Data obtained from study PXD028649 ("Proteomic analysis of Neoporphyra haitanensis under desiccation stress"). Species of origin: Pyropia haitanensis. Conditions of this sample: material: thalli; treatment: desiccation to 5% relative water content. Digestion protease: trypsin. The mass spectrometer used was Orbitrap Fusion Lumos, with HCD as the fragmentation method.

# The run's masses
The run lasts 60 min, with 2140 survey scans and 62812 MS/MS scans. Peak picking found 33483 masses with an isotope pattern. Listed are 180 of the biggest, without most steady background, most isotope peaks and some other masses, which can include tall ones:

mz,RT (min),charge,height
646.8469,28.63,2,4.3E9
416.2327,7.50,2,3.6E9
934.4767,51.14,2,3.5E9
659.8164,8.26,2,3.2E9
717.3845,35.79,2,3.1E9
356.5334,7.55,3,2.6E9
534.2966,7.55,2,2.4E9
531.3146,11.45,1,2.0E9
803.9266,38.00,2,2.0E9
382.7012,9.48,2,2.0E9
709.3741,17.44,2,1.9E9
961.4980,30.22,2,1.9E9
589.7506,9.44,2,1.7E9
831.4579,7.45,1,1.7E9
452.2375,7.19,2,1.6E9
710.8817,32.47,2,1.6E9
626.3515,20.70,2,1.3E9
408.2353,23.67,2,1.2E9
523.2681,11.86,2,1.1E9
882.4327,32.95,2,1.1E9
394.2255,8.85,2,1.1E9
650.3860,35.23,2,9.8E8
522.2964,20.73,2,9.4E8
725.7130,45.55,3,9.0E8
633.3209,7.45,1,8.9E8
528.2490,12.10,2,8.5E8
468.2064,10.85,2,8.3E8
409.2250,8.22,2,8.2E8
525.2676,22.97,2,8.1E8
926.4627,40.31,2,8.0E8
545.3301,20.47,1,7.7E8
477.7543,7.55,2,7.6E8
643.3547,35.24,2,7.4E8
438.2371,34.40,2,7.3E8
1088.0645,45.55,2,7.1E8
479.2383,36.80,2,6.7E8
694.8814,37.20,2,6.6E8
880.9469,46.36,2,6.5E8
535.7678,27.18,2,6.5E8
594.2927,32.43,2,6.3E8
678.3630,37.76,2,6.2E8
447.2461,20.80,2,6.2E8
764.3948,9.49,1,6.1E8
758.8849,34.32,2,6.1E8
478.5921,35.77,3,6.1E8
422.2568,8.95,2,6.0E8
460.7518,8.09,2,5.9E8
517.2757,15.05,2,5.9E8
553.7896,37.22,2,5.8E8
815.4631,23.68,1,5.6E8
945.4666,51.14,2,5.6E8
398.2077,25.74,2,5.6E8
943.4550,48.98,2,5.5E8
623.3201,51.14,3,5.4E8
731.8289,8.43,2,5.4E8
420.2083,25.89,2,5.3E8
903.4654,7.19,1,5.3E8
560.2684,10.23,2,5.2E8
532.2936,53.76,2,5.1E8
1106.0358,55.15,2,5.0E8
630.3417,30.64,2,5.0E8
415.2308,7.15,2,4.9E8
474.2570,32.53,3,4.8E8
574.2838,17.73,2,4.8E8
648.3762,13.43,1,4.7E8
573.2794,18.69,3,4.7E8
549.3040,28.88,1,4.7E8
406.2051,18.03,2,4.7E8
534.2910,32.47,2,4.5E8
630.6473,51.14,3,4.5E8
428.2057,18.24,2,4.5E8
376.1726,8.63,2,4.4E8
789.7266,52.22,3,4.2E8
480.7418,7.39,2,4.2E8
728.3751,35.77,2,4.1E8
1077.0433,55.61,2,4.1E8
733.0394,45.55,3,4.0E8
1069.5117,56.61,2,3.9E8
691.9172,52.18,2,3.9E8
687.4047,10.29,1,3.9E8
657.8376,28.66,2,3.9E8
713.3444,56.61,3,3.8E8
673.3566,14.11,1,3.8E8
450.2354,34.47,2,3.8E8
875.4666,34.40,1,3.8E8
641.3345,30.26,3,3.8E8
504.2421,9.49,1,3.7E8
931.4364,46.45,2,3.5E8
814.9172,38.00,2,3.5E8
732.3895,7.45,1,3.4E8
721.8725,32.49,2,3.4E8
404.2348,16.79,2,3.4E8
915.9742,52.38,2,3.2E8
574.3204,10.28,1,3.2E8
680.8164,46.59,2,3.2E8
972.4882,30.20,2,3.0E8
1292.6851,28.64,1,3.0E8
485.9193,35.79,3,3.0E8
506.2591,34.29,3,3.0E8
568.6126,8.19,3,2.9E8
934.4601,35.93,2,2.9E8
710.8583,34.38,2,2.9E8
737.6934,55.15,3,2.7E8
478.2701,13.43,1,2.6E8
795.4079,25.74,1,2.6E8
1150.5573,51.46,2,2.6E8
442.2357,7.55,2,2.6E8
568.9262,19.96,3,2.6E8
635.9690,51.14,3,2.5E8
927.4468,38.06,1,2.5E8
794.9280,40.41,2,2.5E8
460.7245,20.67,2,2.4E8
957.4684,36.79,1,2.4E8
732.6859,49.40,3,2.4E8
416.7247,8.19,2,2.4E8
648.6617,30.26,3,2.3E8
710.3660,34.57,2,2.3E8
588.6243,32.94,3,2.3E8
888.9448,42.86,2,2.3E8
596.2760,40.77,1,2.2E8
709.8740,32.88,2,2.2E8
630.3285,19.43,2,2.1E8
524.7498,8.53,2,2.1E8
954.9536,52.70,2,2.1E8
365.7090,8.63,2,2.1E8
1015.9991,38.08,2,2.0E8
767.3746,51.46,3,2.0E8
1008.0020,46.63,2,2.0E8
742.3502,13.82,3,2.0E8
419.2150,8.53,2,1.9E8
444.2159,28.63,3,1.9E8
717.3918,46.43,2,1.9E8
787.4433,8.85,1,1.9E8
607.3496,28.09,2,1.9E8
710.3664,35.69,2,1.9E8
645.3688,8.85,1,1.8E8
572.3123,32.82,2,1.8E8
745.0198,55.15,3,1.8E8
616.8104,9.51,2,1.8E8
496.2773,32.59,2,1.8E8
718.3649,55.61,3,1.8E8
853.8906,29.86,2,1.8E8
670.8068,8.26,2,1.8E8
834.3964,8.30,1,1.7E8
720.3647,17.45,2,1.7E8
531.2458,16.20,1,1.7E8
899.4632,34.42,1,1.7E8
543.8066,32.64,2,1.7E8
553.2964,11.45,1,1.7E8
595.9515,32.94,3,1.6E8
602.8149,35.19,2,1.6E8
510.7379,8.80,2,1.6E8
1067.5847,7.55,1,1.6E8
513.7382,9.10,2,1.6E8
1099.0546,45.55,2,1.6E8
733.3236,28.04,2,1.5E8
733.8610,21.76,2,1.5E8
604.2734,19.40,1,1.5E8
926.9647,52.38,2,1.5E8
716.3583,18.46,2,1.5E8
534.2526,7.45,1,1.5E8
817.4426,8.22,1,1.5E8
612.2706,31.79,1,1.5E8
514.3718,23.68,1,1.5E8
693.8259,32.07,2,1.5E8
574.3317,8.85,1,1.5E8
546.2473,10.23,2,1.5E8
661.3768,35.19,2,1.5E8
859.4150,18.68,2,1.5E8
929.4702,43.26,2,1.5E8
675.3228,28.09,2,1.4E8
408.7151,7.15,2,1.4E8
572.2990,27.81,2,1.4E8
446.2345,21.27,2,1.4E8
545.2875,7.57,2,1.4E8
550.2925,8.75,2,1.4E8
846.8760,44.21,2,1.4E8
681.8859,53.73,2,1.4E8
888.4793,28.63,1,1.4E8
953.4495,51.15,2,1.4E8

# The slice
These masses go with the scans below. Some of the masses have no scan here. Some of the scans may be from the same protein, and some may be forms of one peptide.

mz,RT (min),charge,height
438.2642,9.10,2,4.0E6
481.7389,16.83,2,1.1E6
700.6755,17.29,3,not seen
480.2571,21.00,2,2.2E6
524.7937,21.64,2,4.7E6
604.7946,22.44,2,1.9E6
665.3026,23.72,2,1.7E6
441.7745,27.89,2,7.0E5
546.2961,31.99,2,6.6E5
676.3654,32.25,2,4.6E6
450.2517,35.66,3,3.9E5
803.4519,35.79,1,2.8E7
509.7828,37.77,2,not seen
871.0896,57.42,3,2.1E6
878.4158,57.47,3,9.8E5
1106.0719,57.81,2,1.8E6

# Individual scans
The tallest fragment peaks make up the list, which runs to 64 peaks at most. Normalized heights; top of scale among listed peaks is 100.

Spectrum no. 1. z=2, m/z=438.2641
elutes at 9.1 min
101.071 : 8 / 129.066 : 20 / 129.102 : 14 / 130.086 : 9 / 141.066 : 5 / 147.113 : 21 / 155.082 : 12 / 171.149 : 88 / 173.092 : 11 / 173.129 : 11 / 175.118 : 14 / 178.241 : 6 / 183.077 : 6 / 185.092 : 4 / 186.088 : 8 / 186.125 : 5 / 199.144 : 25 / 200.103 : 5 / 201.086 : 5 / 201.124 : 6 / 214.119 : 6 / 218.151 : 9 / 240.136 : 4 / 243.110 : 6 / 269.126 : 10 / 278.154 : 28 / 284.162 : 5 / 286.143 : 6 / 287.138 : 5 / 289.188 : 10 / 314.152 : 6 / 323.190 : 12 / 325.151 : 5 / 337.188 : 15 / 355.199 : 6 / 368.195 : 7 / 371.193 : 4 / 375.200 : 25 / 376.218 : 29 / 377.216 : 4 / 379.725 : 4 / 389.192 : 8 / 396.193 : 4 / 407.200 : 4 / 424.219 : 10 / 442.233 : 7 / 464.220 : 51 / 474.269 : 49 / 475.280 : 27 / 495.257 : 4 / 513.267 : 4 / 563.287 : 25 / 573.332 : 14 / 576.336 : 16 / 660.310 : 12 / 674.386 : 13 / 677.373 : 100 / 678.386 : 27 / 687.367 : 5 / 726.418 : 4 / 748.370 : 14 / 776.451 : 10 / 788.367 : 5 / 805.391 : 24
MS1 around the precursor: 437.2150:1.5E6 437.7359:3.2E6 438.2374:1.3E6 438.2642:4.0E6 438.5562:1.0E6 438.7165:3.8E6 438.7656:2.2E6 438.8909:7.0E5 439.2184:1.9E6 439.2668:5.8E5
Peak annotations:
y1 +K 147.113
y2 +A 218.151
y3 +A 289.188
y4 +S 376.218
y5 +V 475.280
y6 +T 576.336
y7 +T 677.373
y8 +V 776.451
b2 +VV 199.144
y1-H2O 129.102
y1-NH3 130.086
y2-NH3 201.124
y8-H2O^2 379.725
a2 171.149
Best hit: VVTTVSAAK
Probability correct: 0.99

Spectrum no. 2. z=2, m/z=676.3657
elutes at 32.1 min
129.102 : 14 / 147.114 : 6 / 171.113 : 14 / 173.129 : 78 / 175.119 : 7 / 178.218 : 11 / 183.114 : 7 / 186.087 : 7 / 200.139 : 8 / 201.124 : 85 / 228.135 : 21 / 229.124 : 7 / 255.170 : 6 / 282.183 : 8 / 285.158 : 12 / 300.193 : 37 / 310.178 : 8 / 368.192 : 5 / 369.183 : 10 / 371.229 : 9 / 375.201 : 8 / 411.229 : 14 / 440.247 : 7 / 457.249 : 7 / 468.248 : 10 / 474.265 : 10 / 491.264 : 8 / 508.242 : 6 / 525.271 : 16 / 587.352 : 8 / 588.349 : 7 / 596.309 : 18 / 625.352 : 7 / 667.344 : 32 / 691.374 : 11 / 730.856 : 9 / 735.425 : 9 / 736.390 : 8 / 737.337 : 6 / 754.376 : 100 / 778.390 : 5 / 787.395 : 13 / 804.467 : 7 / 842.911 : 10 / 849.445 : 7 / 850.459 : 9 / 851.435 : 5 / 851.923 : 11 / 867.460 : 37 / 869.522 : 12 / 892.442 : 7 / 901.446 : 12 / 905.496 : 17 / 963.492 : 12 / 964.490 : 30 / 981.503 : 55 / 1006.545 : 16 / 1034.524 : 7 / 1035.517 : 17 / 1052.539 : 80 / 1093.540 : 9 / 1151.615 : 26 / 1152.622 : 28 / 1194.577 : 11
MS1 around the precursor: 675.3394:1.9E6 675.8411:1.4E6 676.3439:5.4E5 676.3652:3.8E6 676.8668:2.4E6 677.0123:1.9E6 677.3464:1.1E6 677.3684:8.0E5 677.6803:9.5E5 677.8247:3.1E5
Peak annotations:
y1 +K 147.114
y2 +Y 310.178
y3 +T 411.229
y4 +N 525.271
y5 +A 596.309
y6 +A 667.344
y7 +S 754.376
y8 +L 867.460
y9 +N 981.503
y10 +A 1052.539
y11 +V 1151.615
b2 +SL 201.124
b3 +V 300.193
b4 +A 371.229
y1-H2O 129.102
y4-NH3 508.242
y7-NH3^2 369.183
y8-H2O 849.445
y9-H2O 963.492
y9-NH3 964.490
y10-H2O 1034.524
y10-NH3 1035.517
b2-H2O 183.114
b3-H2O 282.183
b5-NH3 468.248
a2 173.129
int VA 171.113
int AN 186.087
int NL-CO 200.139
int NL 228.135
int VAN 285.158
y11+i 1152.622
Best hit: SLVANLSAANTYK
Probability correct: 0.99

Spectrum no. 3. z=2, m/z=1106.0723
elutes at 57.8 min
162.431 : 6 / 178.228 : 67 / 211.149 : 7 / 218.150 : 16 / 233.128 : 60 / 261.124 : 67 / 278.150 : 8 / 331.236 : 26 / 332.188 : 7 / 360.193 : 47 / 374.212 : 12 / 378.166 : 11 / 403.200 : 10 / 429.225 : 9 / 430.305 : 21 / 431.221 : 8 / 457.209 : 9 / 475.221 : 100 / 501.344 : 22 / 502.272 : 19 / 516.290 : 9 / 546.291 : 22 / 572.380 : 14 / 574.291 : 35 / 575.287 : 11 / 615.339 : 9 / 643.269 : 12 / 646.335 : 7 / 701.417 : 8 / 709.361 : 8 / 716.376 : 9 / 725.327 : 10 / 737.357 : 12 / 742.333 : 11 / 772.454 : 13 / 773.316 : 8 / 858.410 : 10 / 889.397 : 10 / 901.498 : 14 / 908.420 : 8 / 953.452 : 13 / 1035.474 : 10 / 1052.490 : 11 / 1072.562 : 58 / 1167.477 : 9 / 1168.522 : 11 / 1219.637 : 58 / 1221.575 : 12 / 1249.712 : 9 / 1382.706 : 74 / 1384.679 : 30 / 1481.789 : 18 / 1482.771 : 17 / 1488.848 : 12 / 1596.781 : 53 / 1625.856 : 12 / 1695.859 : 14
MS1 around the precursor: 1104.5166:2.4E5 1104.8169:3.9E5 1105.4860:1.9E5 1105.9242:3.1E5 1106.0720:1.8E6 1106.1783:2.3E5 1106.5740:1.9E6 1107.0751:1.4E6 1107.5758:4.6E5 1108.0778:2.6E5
Peak annotations: -
Best hit: no peptide assigned

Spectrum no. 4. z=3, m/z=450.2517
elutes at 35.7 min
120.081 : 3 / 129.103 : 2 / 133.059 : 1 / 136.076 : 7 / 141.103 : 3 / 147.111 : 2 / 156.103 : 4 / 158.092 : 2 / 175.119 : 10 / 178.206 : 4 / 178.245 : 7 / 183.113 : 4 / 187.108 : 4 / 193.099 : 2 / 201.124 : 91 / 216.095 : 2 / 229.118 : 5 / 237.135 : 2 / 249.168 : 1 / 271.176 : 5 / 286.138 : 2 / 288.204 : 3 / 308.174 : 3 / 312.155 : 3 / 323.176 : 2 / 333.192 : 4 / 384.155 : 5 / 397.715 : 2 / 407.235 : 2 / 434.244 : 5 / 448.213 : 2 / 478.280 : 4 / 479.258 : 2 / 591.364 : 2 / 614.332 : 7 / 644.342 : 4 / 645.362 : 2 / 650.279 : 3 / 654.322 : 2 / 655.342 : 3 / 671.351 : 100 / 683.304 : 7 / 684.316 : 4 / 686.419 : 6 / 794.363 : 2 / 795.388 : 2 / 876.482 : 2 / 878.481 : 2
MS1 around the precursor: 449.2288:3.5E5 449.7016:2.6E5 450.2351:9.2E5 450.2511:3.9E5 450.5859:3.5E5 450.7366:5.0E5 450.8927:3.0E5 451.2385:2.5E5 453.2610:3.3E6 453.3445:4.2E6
Peak annotations:
y1 +K 147.111
y2 +W 333.192
y3 +D 448.213
y5 +PV 644.342
b2 +VH 237.135
b3 +A 308.174
b4 +V 407.235
b5 +A 478.280
b6 +L 591.364
y1-H2O 129.103
Best hit: VHAVALNPVDWK
Probability correct: 0.90

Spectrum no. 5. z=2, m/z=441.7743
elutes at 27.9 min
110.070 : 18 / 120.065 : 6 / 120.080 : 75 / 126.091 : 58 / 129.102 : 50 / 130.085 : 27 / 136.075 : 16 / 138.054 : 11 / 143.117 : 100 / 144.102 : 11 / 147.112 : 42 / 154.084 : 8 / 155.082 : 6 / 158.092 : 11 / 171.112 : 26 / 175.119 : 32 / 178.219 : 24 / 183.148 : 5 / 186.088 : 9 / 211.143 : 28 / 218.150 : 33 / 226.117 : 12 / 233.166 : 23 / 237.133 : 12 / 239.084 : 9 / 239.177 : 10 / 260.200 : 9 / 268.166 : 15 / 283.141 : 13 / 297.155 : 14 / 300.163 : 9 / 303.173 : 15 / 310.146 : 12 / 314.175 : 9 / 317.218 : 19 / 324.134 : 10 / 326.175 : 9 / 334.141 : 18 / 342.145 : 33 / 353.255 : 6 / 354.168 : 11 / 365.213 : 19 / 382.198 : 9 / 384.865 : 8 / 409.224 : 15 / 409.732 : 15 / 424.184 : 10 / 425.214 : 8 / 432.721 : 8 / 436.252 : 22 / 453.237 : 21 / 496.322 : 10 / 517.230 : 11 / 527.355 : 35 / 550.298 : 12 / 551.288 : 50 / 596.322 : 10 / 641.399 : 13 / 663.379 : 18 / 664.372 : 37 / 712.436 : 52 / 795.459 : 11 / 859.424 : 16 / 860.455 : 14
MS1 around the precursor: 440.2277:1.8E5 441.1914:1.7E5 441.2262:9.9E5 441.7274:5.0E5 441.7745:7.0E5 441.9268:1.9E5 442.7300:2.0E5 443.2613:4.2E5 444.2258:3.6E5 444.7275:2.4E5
Peak annotations:
y1 +K 147.112
y2 +I 260.200
y3 +G 317.218
y5 +PI 527.355
y6 +N 641.399
y7 +A 712.436
b2 +GI 171.112
y1-H2O 129.102
y1-NH3 130.085
a2 143.117
int PIG 268.166
int ANP 283.141
Best hit: GIANPIGIK
Probability correct: 0.99

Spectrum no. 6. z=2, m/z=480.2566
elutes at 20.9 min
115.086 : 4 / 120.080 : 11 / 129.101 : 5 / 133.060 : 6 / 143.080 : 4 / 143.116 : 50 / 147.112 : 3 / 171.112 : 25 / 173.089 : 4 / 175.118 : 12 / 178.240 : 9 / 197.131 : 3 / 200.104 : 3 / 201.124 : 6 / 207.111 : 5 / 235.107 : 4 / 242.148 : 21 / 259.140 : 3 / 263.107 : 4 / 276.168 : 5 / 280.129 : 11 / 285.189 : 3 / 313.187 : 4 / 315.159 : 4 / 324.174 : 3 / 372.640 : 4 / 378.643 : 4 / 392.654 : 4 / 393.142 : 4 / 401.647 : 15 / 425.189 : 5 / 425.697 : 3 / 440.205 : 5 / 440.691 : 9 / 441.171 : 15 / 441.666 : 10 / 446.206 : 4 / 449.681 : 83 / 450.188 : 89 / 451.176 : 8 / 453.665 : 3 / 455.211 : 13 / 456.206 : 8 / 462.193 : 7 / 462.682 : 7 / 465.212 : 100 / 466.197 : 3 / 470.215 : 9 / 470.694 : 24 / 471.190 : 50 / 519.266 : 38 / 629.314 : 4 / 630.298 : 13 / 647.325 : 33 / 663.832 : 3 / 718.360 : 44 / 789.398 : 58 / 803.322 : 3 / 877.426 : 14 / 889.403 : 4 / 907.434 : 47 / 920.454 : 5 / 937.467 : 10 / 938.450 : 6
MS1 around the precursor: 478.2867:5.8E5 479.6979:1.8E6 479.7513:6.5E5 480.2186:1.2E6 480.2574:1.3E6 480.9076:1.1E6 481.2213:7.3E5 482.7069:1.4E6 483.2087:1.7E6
Peak annotations:
y1 +R 175.118
y2 +T 276.168
y4 +GW 519.266
y5 +Q 647.325
y6 +A 718.360
y7 +A 789.398
b2 +GL 171.112
b3 +A 242.148
b4 +A 313.187
y2-NH3 259.140
y5-H2O 629.314
y5-NH3 630.298
y5-H2O^2 315.159
a2 143.116
a4 285.189
Best hit: GLAAQGWTR
Probability correct: 0.99

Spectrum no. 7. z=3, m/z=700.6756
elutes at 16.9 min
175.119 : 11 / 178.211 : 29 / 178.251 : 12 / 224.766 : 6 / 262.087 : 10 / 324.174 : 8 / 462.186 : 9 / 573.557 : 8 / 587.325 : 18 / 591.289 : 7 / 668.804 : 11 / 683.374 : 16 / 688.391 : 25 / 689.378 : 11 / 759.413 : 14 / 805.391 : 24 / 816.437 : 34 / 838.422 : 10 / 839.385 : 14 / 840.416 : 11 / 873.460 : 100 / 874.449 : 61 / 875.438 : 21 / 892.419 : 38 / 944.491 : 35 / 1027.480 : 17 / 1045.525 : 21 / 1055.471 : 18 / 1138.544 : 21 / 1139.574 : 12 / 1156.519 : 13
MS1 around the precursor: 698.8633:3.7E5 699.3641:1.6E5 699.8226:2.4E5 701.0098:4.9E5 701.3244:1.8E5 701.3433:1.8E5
Peak annotations:
y1 +R 175.119
y5 587.325
y7 +AT 759.413
y8 +G 816.437
y9 +G 873.460
y10 +A 944.491
y11 +T 1045.525
b7 805.391
b8 +S 892.419
b9 +Y 1055.471
b10 +T 1156.519
a9 1027.480
Best hit: LRDEYGASYTAGGATQNAVR
Probability correct: 0.90

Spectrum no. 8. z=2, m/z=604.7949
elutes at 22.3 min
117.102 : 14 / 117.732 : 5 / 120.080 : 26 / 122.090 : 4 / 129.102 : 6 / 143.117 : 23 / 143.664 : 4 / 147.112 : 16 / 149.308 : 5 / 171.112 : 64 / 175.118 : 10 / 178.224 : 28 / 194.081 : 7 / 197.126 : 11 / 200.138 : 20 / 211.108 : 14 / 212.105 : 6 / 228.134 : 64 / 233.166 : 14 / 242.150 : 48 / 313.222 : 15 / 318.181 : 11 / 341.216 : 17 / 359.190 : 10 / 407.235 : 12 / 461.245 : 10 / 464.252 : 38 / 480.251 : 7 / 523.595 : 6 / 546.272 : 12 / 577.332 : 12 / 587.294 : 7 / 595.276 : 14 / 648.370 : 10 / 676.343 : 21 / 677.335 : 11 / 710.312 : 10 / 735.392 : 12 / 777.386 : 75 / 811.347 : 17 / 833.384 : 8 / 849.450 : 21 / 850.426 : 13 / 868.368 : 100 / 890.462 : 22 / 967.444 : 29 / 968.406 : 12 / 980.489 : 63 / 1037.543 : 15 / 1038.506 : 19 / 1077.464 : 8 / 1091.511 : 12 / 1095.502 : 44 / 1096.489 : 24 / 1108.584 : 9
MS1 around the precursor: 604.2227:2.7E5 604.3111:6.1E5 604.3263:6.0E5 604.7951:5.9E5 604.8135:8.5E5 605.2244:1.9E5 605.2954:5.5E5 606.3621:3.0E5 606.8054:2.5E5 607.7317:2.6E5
Peak annotations:
y1 +K 147.112
y4 +FAD 480.251
y5 +D 595.276
y6 +D 710.312
y7 +T 811.347
y8 +G 868.368
y9 +V 967.444
y11 +GA 1095.502
b2 +IG 171.112
b3 +A 242.150
b4 +V 341.216
y1-H2O 129.102
y11-H2O 1077.464
a2 143.117
a4 313.222
int GAV 228.134
immonium F 120.080
Best hit: IGAVGTDDFADK
Probability correct: 0.99

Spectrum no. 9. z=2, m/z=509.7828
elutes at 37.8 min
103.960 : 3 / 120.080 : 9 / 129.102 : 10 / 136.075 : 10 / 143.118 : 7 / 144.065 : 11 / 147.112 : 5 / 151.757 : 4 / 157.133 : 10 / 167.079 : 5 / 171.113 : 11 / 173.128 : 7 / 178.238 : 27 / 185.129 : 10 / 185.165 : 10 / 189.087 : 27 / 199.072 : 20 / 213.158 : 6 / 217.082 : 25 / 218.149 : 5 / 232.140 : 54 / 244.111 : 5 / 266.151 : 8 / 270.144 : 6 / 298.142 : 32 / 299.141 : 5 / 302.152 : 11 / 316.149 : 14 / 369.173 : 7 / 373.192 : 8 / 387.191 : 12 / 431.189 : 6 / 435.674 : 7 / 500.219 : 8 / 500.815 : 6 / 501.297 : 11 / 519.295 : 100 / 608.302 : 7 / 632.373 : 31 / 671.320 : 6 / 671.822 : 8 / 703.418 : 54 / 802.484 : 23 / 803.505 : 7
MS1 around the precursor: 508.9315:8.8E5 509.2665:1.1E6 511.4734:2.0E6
Peak annotations:
y1 +K 147.112
y2 +A 218.149
y5 +PGF 519.295
y6 +L 632.373
y7 +A 703.418
y8 +V 802.484
b2 +DT 217.082
b3 +V 316.149
b4 +A 387.191
y1-H2O 129.102
b2-H2O 199.072
b3-H2O 298.142
b4-H2O 369.173
a2 189.087
int VA-CO 143.118
int AL-CO 157.133
int VA 171.113
int AL 185.129
int PGF 302.152
immonium F 120.080
Best hit: DTVALPGFAK
Probability correct: 0.99

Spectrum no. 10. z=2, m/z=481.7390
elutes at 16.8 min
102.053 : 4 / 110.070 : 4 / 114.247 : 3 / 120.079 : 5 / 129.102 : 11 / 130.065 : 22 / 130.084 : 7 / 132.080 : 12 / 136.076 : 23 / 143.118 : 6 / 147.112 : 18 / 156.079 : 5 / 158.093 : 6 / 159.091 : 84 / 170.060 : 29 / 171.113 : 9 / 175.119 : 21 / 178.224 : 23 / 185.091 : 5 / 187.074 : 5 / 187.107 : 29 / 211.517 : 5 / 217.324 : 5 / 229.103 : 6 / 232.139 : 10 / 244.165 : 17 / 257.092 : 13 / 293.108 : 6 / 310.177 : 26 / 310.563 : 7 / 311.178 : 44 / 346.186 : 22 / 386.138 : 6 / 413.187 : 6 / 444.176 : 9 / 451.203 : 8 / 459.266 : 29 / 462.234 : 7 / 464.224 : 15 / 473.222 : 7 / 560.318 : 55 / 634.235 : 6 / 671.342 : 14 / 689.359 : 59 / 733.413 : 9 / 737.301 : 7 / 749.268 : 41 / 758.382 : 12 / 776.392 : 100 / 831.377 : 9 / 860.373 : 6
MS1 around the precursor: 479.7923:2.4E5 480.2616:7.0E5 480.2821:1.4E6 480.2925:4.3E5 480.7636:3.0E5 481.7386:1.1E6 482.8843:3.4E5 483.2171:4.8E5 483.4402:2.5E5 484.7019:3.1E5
Peak annotations:
y1 +R 175.119
y2 +G 232.139
y3 +N 346.186
y4 +L 459.266
y5 +T 560.318
y6 +E 689.359
y7 +S 776.392
y1-NH3 158.093
y6-H2O 671.342
y7-H2O 758.382
precursor-NH3^2 473.222
immonium W 159.091
Best hit: WSETLNGR
Probability correct: 0.99

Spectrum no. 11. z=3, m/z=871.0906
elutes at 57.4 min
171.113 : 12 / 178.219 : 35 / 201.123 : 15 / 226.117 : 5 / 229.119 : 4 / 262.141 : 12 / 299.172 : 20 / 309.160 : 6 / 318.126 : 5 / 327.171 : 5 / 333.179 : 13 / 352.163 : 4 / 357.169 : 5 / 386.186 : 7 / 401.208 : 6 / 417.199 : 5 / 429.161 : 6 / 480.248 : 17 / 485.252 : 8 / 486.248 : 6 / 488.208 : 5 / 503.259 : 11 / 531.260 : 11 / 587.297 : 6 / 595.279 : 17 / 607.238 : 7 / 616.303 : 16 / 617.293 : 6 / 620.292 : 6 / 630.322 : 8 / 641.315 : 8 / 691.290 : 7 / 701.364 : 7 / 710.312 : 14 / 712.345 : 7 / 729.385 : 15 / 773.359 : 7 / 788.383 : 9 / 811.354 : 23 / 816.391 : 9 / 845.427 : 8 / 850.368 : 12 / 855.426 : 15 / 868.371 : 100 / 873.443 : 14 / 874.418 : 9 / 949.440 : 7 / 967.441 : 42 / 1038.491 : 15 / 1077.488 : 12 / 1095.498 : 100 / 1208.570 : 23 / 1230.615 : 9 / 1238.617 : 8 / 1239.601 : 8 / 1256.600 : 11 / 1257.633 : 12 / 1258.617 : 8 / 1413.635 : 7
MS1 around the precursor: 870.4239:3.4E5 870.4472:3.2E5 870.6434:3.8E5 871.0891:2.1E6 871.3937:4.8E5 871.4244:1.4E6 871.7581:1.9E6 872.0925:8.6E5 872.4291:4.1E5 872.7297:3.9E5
Relative to scan 8, the neutral mass is about 1402.67 Da heavier. The peaks in common include that scan's y4, y5, y6, y7, y8, y9 and y11.
Peak annotations:
y2 +DK 262.141
y3 +A 333.179
y4 +F 480.248
y5 +D 595.279
y6 +D 710.312
y7 +T 811.354
y8 +G 868.371
y9 +V 967.441
y10 +A 1038.491
y11 +G 1095.498
y12 +I 1208.570
b2 +VA 171.113
b3 +Q 299.172
b4 +W 485.252
b8 873.443
b13 1256.600
y8-H2O 850.368
y9-H2O 949.440
y11-H2O 1077.488
b8-H2O 855.426
b13-H2O 1238.617
b13-NH3 1239.601
int GAP 226.117
int AQW 386.186
int PGATGF 531.260
Best hit: VAQWM(ox)LGAPGATGFIGAVGTDDFADK
Probability correct: 0.95

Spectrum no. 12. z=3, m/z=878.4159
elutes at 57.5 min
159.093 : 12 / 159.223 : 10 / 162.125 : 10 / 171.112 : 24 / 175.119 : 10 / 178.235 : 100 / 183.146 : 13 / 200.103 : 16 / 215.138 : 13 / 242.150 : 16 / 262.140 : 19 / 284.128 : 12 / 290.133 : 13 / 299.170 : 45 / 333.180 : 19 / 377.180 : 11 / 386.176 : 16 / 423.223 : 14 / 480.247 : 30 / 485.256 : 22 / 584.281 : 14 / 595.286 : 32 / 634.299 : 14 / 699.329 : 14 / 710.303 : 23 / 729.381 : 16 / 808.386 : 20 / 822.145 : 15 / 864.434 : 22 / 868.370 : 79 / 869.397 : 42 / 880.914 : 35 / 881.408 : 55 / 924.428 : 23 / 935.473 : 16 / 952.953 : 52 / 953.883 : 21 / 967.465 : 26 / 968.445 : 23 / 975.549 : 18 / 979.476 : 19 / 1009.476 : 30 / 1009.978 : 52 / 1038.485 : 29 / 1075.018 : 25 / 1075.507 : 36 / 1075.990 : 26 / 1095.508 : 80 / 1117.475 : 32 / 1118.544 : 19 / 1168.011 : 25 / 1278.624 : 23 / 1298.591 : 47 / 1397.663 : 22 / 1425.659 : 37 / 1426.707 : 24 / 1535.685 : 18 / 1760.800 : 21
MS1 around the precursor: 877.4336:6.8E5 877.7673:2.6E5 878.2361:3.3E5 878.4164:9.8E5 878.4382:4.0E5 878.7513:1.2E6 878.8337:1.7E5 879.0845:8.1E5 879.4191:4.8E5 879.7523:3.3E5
Peak annotations: -
Best hit: no reliable match

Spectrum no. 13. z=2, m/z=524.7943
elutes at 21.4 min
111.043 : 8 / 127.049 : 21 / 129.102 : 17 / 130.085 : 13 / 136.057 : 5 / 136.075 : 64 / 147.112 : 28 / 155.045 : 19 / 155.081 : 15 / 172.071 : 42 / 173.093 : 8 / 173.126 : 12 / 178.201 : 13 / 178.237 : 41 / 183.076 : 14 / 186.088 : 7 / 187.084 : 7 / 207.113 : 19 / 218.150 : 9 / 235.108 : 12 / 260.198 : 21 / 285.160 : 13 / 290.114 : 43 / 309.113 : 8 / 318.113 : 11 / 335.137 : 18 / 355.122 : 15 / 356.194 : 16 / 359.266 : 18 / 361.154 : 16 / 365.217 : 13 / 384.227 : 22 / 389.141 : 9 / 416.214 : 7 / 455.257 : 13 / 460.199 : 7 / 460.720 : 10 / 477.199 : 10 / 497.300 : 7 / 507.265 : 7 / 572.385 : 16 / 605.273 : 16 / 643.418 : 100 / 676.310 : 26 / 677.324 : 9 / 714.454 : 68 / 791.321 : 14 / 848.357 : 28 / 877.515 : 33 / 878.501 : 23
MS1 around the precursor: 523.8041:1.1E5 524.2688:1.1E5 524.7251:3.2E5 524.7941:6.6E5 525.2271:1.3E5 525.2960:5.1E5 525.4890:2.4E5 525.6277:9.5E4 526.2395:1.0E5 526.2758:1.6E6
Peak annotations:
y1 +K 147.112
y2 +I 260.198
y3 +V 359.266
y5 +NV 572.385
y6 +A 643.418
y7 +A 714.454
y8 +Y 877.515
b2 +GN 172.071
b3 +Y 335.137
y1-H2O 129.102
y1-NH3 130.085
b2-NH3 155.045
b3-NH3 318.113
int AN 186.088
int YA-CO 207.113
int YA 235.108
int ANV 285.160
int AANV 356.194
int ANVV 384.227
immonium Y 136.075
Best hit: GNYAANVVIK
Probability correct: 0.99

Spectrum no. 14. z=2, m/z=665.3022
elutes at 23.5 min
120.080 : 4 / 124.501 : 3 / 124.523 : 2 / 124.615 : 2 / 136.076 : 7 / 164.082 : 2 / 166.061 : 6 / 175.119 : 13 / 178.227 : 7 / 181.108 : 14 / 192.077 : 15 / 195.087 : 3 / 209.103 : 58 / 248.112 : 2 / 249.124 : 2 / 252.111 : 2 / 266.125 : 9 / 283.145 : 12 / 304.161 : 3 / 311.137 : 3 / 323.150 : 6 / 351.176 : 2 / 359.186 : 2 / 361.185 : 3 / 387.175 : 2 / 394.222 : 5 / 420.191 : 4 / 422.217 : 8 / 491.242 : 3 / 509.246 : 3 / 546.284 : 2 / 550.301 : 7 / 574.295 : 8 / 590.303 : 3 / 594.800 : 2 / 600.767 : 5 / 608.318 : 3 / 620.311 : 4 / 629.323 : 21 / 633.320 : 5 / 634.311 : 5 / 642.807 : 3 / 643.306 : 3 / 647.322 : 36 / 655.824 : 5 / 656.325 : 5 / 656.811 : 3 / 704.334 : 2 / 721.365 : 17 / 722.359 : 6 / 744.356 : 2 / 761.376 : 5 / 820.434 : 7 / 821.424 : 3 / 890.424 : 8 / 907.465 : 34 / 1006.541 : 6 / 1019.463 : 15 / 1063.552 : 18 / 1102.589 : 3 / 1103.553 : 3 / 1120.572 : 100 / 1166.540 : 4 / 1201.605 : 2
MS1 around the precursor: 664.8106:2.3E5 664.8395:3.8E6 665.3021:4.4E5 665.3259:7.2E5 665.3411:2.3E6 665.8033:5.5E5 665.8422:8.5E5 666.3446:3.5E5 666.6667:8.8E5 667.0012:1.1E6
Peak annotations:
y1 +R 175.119
y2 +E 304.161
y4 +LE 546.284
y5 +S 633.320
y6 +Q 761.376
y7 +E 890.424
y8 +E 1019.463
y9 +F 1166.540
b2 +YF 311.137
y6-NH3 744.356
a2 283.145
immonium F 120.080
immonium Y 136.076
Best hit: YFEEQSLEER
Probability correct: 0.90
Probable second peptide in the scan: AHGGVSVFGGVGER (2+), giving b2 209.103, b3 266.125, y3 361.185, b5 422.217, b6 509.246, y6 574.295, b7 608.318, y7 721.365, y8 820.434, y9 907.465, y11 1063.552, y12 1120.572

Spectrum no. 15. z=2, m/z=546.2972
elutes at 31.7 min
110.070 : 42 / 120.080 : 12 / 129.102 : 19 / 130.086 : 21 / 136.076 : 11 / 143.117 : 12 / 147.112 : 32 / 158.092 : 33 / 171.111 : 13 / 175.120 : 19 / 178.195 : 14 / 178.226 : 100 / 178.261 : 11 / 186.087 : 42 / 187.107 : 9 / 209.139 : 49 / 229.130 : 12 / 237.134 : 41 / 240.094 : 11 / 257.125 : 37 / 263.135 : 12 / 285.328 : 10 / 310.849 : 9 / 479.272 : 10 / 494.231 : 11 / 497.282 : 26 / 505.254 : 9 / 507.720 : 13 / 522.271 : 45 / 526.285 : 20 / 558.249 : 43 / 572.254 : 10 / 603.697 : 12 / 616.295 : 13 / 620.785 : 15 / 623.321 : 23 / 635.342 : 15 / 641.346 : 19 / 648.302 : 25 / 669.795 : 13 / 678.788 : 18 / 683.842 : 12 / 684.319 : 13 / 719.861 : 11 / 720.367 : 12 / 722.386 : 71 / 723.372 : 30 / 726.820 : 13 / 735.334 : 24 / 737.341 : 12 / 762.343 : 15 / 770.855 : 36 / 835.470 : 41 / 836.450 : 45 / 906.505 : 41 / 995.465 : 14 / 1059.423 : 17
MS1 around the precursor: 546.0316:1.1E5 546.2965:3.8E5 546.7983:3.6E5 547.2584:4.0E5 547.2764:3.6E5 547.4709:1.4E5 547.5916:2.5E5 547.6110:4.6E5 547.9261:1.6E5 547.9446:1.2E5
Peak annotations:
y1 +R 175.120
y4 +PSY 522.271
y6 +SL 722.386
y7 +L 835.470
y8 +A 906.505
b2 +NA 186.087
b3 +A 257.125
a2 158.092
a3 229.130
immonium Y 136.076
Best hit: NAALSLPSYR
Probability correct: 0.99

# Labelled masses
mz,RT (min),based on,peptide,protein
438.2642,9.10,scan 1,VVTTVSAAK,Uncharacterized protein (A0ACC3CAT5)
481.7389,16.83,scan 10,WSETLNGR,Uncharacterized protein (A0ACC3CIL1)
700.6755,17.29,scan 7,LRDEYGASYTAGGATQNAVR,Uncharacterized protein (A0ACC3C366)
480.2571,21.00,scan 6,GLAAQGWTR,Uncharacterized protein (A0ACC3CIL1)
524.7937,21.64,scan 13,GNYAANVVIK,Uncharacterized protein (A0ACC3C366)
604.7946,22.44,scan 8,IGAVGTDDFADK,Uncharacterized protein (A0ACC3C366)
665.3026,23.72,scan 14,YFEEQSLEER,Uncharacterized protein (A0ACC3BXD4)
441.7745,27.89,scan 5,GIANPIGIK,Uncharacterized protein (A0ACC3C270)
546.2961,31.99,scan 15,NAALSLPSYR,Uncharacterized protein (A0ACC3C270)
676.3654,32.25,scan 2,SLVANLSAANTYK,Uncharacterized protein (A0ACC3C366)
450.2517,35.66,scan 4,VHAVALNPVDWK,Uncharacterized protein (A0ACC3CAT5)
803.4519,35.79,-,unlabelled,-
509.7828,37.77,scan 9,DTVALPGFAK,Uncharacterized protein (A0ACC3BXD4)
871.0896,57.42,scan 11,VAQWM(ox)LGAPGATGFIGAVGTDDFADK,Uncharacterized protein (A0ACC3C366)
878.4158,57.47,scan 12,unlabelled,-
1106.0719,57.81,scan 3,unlabelled,-

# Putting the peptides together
- Scans 1 and 4: 2 peptides of Uncharacterized protein (I4F81_009776, A0ACC3CAT5, Pyropia yezoensis). These scans cover residues 42-53 and 164-172 of its 303 residues.
- Scans 2, 7, 8, 11 and 13: 5 peptides of Uncharacterized protein (I4F81_006778, A0ACC3C366, Pyropia yezoensis). These scans cover residues 61-106, 143-155 and 338-347 of its 369 residues.
- Scans 5 and 15: 2 peptides of Uncharacterized protein (I4F81_006604, A0ACC3C270, Pyropia yezoensis). These scans cover residues 135-144 and 294-302 of its 473 residues.
- Scans 6 and 10: 2 peptides of Uncharacterized protein (I4F81_012181, A0ACC3CIL1, Pyropia yezoensis). These scans cover residues 140-156 of its 199 residues.
- Scans 9 and 14: 2 peptides of Uncharacterized protein (I4F81_004974, A0ACC3BXD4, Pyropia yezoensis). These scans cover residues 125-144 of its 265 residues.